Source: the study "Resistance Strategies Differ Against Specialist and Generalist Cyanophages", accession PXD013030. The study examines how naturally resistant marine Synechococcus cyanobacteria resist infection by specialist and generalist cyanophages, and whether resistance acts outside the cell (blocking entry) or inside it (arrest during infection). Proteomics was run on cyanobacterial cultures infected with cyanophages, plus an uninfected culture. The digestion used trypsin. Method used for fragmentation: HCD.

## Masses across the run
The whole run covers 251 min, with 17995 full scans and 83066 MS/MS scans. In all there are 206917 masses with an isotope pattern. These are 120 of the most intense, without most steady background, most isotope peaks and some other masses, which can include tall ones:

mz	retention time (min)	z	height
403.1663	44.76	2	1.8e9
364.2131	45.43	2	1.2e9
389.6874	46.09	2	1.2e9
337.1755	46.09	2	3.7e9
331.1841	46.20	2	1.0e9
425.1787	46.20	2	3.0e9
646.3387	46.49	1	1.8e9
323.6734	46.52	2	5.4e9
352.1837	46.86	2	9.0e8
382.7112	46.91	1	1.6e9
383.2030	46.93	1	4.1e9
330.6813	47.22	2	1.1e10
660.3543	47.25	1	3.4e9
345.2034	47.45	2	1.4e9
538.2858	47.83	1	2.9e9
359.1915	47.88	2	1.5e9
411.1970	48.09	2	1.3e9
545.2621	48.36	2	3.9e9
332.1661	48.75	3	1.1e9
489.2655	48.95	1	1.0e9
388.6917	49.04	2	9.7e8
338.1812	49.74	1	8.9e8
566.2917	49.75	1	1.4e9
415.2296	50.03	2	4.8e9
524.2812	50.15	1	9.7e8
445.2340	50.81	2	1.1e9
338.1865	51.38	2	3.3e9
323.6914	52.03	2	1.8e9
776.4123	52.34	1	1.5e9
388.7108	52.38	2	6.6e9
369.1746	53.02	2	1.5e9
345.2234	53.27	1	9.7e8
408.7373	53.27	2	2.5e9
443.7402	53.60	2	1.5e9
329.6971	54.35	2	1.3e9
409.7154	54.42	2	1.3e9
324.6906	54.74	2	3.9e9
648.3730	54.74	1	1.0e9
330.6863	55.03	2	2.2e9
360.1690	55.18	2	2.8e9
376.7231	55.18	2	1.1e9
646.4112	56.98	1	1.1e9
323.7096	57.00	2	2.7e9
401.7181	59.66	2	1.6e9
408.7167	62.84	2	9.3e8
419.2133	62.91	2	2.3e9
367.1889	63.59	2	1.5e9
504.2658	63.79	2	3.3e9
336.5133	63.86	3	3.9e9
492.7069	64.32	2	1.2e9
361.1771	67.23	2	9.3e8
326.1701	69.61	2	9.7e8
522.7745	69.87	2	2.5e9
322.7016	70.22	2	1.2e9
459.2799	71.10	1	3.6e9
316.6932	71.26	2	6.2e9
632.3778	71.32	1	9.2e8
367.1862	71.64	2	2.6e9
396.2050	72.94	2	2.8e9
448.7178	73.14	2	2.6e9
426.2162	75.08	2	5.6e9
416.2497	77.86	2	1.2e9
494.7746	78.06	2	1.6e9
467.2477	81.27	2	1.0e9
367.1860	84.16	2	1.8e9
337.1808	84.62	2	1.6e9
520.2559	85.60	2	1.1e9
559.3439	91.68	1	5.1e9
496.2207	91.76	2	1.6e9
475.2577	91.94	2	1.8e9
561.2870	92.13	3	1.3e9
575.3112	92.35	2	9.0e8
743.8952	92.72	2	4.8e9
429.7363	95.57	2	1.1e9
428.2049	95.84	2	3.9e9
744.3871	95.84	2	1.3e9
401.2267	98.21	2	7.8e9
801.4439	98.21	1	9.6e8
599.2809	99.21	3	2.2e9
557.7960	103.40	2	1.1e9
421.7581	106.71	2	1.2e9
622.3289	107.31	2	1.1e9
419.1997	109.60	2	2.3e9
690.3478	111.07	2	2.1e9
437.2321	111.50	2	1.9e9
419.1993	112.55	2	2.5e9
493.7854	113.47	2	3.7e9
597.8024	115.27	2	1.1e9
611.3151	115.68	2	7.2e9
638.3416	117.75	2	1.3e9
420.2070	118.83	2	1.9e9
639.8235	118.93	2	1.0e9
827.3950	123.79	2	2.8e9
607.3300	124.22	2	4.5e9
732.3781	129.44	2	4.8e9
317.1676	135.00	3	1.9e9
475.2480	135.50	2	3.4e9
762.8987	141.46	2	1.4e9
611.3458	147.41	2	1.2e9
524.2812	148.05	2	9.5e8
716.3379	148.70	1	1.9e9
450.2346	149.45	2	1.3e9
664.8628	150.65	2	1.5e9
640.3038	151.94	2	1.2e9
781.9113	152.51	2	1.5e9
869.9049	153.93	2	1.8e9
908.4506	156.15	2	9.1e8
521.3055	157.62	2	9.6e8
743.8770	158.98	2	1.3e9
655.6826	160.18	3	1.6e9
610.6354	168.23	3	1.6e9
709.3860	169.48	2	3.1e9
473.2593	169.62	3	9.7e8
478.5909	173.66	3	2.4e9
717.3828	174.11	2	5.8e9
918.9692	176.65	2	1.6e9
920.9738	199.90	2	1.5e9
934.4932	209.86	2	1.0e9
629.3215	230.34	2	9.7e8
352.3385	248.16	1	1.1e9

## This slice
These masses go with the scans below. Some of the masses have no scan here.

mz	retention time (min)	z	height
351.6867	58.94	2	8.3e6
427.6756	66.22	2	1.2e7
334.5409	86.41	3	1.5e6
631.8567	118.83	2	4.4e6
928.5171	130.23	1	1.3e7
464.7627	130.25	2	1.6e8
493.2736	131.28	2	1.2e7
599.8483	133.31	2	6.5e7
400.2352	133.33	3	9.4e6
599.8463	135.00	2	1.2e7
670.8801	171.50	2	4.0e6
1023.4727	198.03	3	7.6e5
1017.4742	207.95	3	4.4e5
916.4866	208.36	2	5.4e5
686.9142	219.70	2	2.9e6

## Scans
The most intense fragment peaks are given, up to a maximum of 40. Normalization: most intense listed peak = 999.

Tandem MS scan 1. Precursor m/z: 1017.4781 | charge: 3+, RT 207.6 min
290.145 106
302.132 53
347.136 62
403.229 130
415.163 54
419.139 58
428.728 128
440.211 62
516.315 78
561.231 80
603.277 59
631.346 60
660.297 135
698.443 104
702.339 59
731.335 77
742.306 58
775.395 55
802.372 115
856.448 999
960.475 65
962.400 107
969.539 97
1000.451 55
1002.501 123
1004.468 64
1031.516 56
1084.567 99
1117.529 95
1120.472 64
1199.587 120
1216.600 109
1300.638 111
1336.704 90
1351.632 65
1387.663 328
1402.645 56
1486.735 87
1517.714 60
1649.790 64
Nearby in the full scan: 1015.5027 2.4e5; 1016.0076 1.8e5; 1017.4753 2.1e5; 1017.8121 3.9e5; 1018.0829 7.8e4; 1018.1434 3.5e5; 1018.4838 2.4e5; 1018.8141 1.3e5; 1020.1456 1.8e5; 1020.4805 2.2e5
Putative peptide: DVSMQVAAC[+57.0215]PNVEYVSTDDIPQDIIDR (good)
Assigned peaks:
* 856.448 = y(7)
* 1387.663 = y(12)
* 660.297 = b(6)
* 403.229 = y(3)
* 428.728 = y(7)++
* 1199.587 = y(10)
* 802.372 = b(8)
* 1300.638 = y(11)
* 962.400 = b(9)
* 290.145 = y(2)
* 1084.567 = y(9)
* 969.539 = y(8)
* 1486.735 = y(13)
* 561.231 = b(5)
* 516.315 = y(4)
* 731.335 = b(7)
* 1649.790 = y(14)
* 440.211 = internal PNVE
* 347.136 = internal SMQ
* 631.346 = y(5)
* 702.339 = internal PNVEYV
* 603.277 = internal PNVEY
* 419.139 = internal STDD
* 415.163 = b(4)-H2O
* 302.132 = b(3)

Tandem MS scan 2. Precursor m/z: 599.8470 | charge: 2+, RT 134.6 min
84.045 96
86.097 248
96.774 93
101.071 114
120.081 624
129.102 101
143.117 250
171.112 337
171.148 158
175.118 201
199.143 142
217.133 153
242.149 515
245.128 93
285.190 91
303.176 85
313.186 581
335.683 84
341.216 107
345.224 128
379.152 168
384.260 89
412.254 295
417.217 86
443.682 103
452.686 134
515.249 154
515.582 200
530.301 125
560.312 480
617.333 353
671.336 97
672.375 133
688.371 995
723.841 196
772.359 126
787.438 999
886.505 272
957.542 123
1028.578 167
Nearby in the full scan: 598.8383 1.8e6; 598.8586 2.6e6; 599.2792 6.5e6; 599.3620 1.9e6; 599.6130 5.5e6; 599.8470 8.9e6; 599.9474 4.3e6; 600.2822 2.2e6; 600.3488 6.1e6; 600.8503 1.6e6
Putative peptide: AVAAVVASLNQR (firm)
Assigned peaks:
* 787.438 = y(7)
* 688.371 = y(6)
* 313.186 = b(4)
* 242.149 = b(3)
* 617.333 = y(5)
* 171.112 = b(2)
* 412.254 = b(5)
* 886.505 = y(8)
* 143.117 = a(2)
* 86.097 = immonium L/I
* 175.118 = y(1)
* 1028.578 = y(10)
* 171.148 = internal VV-CO
* 199.143 = internal VV
* 530.301 = y(4)
* 957.542 = y(9)
* 101.071 = immonium Q
* 341.216 = internal VAAV
* 84.045 = immonium Q-NH3
* 285.190 = a(4)
* 384.260 = a(5)
* 417.217 = y(3)
* 303.176 = y(2)
* 335.683 = y(6)-H2O++

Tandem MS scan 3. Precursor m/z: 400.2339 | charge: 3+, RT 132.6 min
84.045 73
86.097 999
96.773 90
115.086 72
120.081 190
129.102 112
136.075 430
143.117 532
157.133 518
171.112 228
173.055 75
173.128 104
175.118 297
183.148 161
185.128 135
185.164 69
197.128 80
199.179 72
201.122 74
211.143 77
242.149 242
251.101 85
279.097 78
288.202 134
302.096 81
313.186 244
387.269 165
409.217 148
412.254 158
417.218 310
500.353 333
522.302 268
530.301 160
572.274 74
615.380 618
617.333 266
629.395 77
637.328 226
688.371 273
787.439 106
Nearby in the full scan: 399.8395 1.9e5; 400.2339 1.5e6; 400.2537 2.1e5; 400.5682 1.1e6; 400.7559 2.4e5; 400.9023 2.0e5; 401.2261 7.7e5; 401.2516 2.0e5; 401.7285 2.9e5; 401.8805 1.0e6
Same neutral mass as scan 2, in a different charge state, but 2 min earlier. Recurring here: that scan's b(4), b(5), y(1), y(3), y(4), y(5), y(6) and y(7).
Putative peptide: AVAAVVASLNQR (firm)
Assigned peaks:
* 86.097 = immonium L/I
* 143.117 = a(2)
* 417.218 = y(3)
* 175.118 = y(1)
* 688.371 = y(6)
* 617.333 = y(5)
* 313.186 = b(4)
* 242.149 = b(3)
* 171.112 = b(2)
* 530.301 = y(4)
* 412.254 = b(5)
* 787.439 = y(7)
* 173.128 = internal SL-CO
* 201.122 = internal SL
* 84.045 = immonium Q-NH3

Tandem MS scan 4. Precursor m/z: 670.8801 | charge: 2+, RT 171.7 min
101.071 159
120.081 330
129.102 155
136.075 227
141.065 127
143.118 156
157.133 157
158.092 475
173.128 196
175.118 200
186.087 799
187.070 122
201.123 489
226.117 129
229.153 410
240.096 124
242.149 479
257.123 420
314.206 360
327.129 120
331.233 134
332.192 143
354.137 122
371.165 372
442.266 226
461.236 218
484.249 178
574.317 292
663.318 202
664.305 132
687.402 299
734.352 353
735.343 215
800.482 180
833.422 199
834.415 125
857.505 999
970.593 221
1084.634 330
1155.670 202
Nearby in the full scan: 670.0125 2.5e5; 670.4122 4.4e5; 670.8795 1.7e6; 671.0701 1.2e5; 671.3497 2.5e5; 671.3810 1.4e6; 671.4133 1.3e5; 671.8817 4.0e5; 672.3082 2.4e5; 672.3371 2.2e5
Putative peptide: NAANIGIIIENAK (firm)
Assigned peaks:
* 857.505 = y(8)
* 186.087 = b(2)
* 201.123 = y(2)-NH3
* 158.092 = a(2)
* 257.123 = b(3)
* 371.165 = b(4)
* 1084.634 = y(10)
* 687.402 = y(6)
* 574.317 = y(5)
* 970.593 = y(9)
* 461.236 = y(4)
* 1155.670 = y(11)
* 800.482 = y(7)
* 484.249 = b(5)
* 129.102 = y(1)-H2O
* 332.192 = y(3)
* 240.096 = b(3)-NH3
* 354.137 = b(4)-NH3

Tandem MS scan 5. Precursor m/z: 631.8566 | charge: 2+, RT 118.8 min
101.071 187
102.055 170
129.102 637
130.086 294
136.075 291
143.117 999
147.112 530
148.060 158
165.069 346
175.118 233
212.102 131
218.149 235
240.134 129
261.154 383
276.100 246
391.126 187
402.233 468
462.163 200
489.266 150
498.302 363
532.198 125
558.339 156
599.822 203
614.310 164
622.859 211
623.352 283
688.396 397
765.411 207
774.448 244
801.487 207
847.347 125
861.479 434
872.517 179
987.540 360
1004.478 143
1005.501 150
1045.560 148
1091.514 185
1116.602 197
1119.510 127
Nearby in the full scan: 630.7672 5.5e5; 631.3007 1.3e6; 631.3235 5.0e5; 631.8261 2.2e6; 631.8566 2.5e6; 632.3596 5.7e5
Putative peptide: RIIDIYSPSAK (firm)
Assigned peaks:
* 129.102 = y(1)-H2O
* 147.112 = y(1)
* 402.233 = y(4)
* 861.479 = b(7)
* 498.302 = b(4)
* 130.086 = y(1)-NH3
* 136.075 = immonium Y
* 774.448 = b(6)
* 218.149 = y(2)
* 765.411 = y(7)
* 1116.602 = b(10)
* 489.266 = y(5)
* 1045.560 = b(9)
Looks chimeric with: M[+15.9949]QDAITNVINK [z=2] - y(2) 261.154, b(2) 276.100, b(3) 391.126, b(4) 462.163, y(6) 688.396, y(8) 872.517, y(9) 987.540

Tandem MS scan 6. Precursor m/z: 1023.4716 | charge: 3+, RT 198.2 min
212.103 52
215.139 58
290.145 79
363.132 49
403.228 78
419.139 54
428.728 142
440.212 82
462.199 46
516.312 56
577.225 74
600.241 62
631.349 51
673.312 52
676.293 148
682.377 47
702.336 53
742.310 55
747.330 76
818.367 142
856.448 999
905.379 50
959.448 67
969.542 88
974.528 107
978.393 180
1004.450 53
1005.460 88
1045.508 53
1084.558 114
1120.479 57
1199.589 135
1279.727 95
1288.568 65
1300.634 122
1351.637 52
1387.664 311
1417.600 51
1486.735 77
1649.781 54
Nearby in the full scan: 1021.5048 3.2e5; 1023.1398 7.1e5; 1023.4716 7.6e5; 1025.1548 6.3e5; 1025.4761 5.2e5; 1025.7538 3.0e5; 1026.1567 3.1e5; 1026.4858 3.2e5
Putative peptide: DVSM[+15.9949]QVAAC[+57.0215]PNVEYVSTDDIPQDIIDR as its M+2 isotope (firm)
Assigned peaks:
* 856.448 = y(7)
* 1387.664 = y(12)
* 978.393 = b(9)
* 676.293 = b(6)
* 818.367 = b(8)
* 428.728 = y(7)++
* 1199.589 = y(10)
* 1300.634 = y(11)
* 1084.558 = y(9)
* 969.542 = y(8)
* 440.212 = internal PNVE
* 290.145 = y(2)
* 403.228 = y(3)
* 1486.735 = y(13)
* 747.330 = b(7)
* 577.225 = b(5)
* 1288.568 = b(12)
* 516.312 = y(4)
* 419.139 = internal STDD
* 1649.781 = y(14)
* 212.103 = internal PN
* 1417.600 = b(13)
* 363.132 = internal SM[+15.9949]Q
* 462.199 = internal VSM[+15.9949]Q

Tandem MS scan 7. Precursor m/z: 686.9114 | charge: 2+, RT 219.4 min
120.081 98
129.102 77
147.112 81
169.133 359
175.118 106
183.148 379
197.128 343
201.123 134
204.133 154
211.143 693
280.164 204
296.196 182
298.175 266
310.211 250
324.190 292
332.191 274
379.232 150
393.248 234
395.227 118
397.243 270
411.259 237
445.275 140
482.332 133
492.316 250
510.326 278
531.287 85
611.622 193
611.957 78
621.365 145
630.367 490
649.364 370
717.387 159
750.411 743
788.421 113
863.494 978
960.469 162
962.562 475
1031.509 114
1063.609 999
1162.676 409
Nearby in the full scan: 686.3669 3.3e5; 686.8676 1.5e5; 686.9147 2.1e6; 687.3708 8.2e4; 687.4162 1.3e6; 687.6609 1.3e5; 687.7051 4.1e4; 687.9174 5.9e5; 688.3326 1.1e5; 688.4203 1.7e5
Putative peptide: LPVTVLTGFLGAGK (speculative); alternatively IPVTVITGFLGAGK (speculative); alternatively LPVTVITGFLGAGK (speculative)
Assigned peaks (best match):
* 1063.609 = y(11)
* 863.494 = y(9)
* 750.411 = y(8)
* 211.143 = b(2)
* 630.367 = y(13)++
* 962.562 = y(10)
* 1162.676 = y(12)
* 183.148 = a(2)
* 649.364 = y(7)
* 169.133 = internal PV-CO
* 197.128 = internal PV
* 510.326 = b(5)
* 332.191 = y(4)
* 397.243 = internal PVTV
* 298.175 = internal PVT
* 492.316 = b(5)-H2O
* 310.211 = b(3)
* 411.259 = b(4)
* 393.248 = b(4)-H2O
* 280.164 = internal PVT-H2O
* 204.133 = y(2)
* 621.365 = y(13)-H2O++
* 445.275 = y(5)
* 201.123 = internal VT
* 482.332 = a(5)
* 120.081 = immonium F
* 147.112 = y(1)
* 129.102 = y(1)-H2O

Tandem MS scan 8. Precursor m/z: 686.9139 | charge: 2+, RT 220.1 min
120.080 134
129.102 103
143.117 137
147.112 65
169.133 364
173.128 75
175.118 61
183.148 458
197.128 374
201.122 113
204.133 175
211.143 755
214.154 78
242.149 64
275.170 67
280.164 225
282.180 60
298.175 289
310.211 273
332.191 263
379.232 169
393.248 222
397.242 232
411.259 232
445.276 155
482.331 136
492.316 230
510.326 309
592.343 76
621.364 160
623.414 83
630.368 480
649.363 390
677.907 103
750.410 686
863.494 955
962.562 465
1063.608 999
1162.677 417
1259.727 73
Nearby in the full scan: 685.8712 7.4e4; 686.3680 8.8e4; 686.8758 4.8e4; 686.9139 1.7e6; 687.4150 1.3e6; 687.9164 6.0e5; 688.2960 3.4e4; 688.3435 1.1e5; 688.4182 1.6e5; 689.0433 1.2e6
Putative peptide: LPVTVLTGFLGAGK (speculative); alternatively IPVTVITGFLGAGK (speculative); alternatively LPVTVITGFLGAGK (speculative)
Assigned peaks (best match):
* 1063.608 = y(11)
* 863.494 = y(9)
* 211.143 = b(2)
* 750.410 = y(8)
* 630.368 = y(13)++
* 962.562 = y(10)
* 183.148 = a(2)
* 1162.677 = y(12)
* 649.363 = y(7)
* 197.128 = internal PV
* 169.133 = internal PV-CO
* 510.326 = b(5)
* 298.175 = internal PVT
* 310.211 = b(3)
* 332.191 = y(4)
* 397.242 = internal PVTV
* 411.259 = b(4)
* 492.316 = b(5)-H2O
* 280.164 = internal PVT-H2O
* 393.248 = b(4)-H2O
* 204.133 = y(2)
* 621.364 = y(13)-H2O++
* 445.276 = y(5)
* 482.331 = a(5)
* 120.080 = immonium F
* 201.122 = internal VT
* 677.907 = precursor-H2O++
* 129.102 = y(1)-H2O
* 623.414 = b(6)
* 592.343 = y(6)
* 173.128 = internal VT-CO
* 1259.727 = y(13)
* 275.170 = y(3)
* 147.112 = y(1)
* 242.149 = internal LGA

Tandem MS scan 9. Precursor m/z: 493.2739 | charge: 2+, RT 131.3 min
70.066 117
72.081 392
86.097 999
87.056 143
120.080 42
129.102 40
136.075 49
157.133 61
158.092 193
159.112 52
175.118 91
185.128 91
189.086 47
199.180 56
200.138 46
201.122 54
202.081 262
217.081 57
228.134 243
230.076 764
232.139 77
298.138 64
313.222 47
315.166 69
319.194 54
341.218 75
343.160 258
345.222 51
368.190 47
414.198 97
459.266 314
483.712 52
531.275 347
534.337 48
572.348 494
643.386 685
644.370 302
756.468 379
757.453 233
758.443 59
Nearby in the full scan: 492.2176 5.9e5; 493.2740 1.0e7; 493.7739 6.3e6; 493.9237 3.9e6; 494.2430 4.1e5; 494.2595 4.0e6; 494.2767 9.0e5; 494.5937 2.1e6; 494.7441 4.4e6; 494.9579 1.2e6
Putative peptide: [+57.0215]-GDLAINIGR (fair); alternatively GD[+57.0215]LAINIGR (speculative)
Assigned peaks (best match):
* 86.097 = immonium L/I
* 230.076 = b(2)
* 643.386 = y(6)
* 572.348 = y(5)
* 756.468 = y(7)
* 459.266 = y(4)
* 202.081 = a(2)
* 343.160 = b(3)
* 228.134 = internal IN
* 158.092 = y(1)-NH3
* 87.056 = a(1)
* 414.198 = b(4)
* 185.128 = internal LA
* 175.118 = y(1)
* 232.139 = y(2)
* 341.218 = internal INI
* 315.166 = a(3)
* 157.133 = internal LA-CO
* 345.222 = y(3)
* 200.138 = internal IN-CO

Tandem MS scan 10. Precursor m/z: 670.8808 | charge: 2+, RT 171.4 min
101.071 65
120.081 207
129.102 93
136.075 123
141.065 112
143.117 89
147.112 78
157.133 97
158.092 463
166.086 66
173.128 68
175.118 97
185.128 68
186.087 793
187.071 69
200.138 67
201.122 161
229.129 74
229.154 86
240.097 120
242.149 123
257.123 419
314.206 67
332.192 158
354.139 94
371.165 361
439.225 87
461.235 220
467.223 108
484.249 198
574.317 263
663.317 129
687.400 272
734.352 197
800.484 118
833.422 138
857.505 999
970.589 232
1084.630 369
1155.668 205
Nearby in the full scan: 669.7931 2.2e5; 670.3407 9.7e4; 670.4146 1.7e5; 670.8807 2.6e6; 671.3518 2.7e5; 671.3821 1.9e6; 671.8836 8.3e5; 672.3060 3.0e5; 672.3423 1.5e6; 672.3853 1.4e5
The same precursor as scan 4 and at about the same time. The peaks in common include scan 4's y(4), y(5), y(6), y(7), y(8), y(9), y(10) and y(11).
Putative peptide: NAANIGIIIENAK (firm)
Assigned peaks:
* 857.505 = y(8)
* 186.087 = b(2)
* 158.092 = a(2)
* 257.123 = b(3)
* 1084.630 = y(10)
* 371.165 = b(4)
* 687.400 = y(6)
* 574.317 = y(5)
* 970.589 = y(9)
* 461.235 = y(4)
* 1155.668 = y(11)
* 484.249 = b(5)
* 201.122 = y(2)-NH3
* 332.192 = y(3)
* 240.097 = b(3)-NH3
* 800.484 = y(7)
* 467.223 = b(5)-NH3
* 354.139 = b(4)-NH3
* 129.102 = y(1)-H2O
* 147.112 = y(1)
* 229.129 = a(3)
* 200.138 = y(2)-H2O

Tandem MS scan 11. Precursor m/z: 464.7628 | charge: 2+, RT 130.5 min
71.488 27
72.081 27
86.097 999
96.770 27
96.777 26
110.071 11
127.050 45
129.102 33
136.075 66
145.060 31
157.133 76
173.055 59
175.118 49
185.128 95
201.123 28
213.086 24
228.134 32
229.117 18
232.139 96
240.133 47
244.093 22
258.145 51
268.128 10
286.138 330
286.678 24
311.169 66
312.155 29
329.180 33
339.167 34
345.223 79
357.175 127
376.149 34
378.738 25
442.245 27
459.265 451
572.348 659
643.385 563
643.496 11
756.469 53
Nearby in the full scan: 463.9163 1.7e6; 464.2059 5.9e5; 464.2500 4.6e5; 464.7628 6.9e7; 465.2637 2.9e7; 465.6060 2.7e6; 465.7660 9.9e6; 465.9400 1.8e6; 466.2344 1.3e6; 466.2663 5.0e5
Putative peptide: GDLAINIGR (firm)
Assigned peaks:
* 86.097 = immonium L/I
* 572.348 = y(5)
* 643.385 = y(6)
* 459.265 = y(4)
* 286.138 = b(3)
* 357.175 = b(4)
* 232.139 = y(2)
* 185.128 = internal LA
* 345.223 = y(3)
* 157.133 = internal LA-CO
* 173.055 = b(2)
* 756.469 = y(7)
* 258.145 = a(3)
* 175.118 = y(1)
* 339.167 = b(4)-H2O
* 329.180 = a(4)
* 228.134 = internal IN
* 145.060 = a(2)
* 201.123 = internal DL-CO
* 378.738 = y(7)++
* 286.678 = y(5)++
* 229.117 = internal DL
* 268.128 = b(3)-H2O

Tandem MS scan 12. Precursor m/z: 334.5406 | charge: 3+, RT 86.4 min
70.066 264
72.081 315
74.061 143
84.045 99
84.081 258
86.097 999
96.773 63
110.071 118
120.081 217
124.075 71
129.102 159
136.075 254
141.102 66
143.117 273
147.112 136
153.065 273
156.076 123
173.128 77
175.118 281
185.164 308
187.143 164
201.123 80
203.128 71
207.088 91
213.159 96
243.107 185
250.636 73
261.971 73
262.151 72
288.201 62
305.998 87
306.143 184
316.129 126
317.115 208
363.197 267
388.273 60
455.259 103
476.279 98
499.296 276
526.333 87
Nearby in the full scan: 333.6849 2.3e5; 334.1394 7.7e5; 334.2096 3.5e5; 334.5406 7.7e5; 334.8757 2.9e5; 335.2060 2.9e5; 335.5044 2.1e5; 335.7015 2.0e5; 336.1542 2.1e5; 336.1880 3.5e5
Putative peptide: KAAIAALTSR (good)
Assigned peaks:
* 86.097 = immonium L/I
* 175.118 = y(1)
* 363.197 = y(3)
* 84.081 = immonium K-NH3
* 74.061 = immonium T
* 476.279 = y(4)
* 526.333 = b(6)
* 262.151 = y(2)

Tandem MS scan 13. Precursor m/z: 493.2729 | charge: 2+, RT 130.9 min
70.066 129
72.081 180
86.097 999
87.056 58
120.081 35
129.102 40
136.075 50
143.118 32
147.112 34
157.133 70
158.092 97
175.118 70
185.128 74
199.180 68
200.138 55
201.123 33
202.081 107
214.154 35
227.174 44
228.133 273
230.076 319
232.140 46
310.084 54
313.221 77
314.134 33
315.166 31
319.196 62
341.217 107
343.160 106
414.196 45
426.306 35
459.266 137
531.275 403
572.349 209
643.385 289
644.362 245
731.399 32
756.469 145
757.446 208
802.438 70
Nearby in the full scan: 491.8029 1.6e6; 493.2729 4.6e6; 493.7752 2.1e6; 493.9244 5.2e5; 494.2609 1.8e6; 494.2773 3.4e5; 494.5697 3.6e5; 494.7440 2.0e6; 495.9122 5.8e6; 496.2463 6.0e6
Against scan 11, this peptide measures about 57.02 Da heavier. Recurring here: that scan's y(1), y(2), y(4), y(5), y(6) and y(7). Shifted by that mass: scan 11's b(2) to 230.076, b(3) to 343.160, b(4) to 414.196.
Putative peptide: [+57.0215]-GDLAINIGR (tentative); alternatively GD[+57.0215]LAINIGR (speculative)
Assigned peaks (best match):
* 86.097 = immonium L/I
* 230.076 = b(2)
* 643.385 = y(6)
* 228.133 = internal IN
* 572.349 = y(5)
* 756.469 = y(7)
* 459.266 = y(4)
* 341.217 = internal INI
* 202.081 = a(2)
* 343.160 = b(3)
* 158.092 = y(1)-NH3
* 185.128 = internal LA
* 157.133 = internal LA-CO
* 175.118 = y(1)
* 87.056 = a(1)
* 200.138 = internal IN-CO
* 232.140 = y(2)
* 414.196 = b(4)
* 315.166 = a(3)

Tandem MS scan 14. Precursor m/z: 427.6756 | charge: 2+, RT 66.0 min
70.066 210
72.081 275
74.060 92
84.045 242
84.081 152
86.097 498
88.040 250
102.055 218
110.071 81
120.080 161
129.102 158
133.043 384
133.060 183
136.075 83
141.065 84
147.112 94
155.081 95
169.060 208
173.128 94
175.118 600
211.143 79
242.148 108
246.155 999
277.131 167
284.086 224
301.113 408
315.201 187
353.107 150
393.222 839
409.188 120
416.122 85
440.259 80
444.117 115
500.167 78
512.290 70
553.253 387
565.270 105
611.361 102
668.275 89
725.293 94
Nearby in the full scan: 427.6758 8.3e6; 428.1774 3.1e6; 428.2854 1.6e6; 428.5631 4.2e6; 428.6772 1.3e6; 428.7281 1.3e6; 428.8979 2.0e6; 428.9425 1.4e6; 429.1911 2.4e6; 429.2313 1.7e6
Putative peptide: EGDC[+57.0215]FAR (firm)
Assigned peaks:
* 246.155 = y(2)
* 393.222 = y(3)
* 175.118 = y(1)
* 553.253 = y(4)
* 133.043 = immonium C(cam)
* 88.040 = immonium D
* 84.045 = immonium E-H2O
* 284.086 = b(3)-H2O
* 102.055 = a(1)
* 169.060 = b(2)-H2O
* 277.131 = y(4)++
* 120.080 = immonium F
* 444.117 = b(4)-H2O
* 725.293 = y(6)
* 668.275 = y(5)

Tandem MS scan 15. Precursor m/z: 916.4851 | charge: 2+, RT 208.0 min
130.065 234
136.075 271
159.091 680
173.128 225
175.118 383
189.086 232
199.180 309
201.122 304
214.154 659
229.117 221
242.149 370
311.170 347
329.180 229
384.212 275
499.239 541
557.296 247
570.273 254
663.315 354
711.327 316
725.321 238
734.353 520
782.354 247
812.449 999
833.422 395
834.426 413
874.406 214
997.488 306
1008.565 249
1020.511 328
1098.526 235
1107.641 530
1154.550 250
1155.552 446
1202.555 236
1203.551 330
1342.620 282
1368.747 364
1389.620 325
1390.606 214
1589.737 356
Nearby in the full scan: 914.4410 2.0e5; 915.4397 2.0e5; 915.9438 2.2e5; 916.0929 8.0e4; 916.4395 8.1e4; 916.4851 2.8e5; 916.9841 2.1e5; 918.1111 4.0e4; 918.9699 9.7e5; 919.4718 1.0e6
Putative peptide: LIDQDKVPVVFGGWTSA (fair)
Assigned peaks:
* 812.449 = b(7)
* 159.091 = immonium W
* 1107.641 = b(10)
* 1368.747 = b(13)
* 1020.511 = y(10)
* 199.180 = a(2)
* 1008.565 = b(9)
* 725.321 = y(7)

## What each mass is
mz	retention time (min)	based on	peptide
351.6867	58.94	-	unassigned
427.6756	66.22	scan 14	EGDC[+57.0215]FAR
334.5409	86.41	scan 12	KAAIAALTSR
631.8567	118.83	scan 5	RIIDIYSPSAK
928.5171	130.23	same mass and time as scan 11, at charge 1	GDLAINIGR
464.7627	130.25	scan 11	GDLAINIGR
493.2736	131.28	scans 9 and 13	[+57.0215]-GDLAINIGR (uncertain)
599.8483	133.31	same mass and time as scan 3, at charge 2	AVAAVVASLNQR
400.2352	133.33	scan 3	AVAAVVASLNQR
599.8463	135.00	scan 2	AVAAVVASLNQR
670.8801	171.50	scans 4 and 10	NAANIGIIIENAK
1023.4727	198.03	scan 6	DVSM[+15.9949]QVAAC[+57.0215]PNVEYVSTDDIPQDIIDR as its M+2 isotope
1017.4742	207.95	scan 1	DVSMQVAAC[+57.0215]PNVEYVSTDDIPQDIIDR
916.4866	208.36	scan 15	LIDQDKVPVVFGGWTSA (uncertain)
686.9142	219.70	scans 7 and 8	LPVTVLTGFLGAGK (I or L uncertain)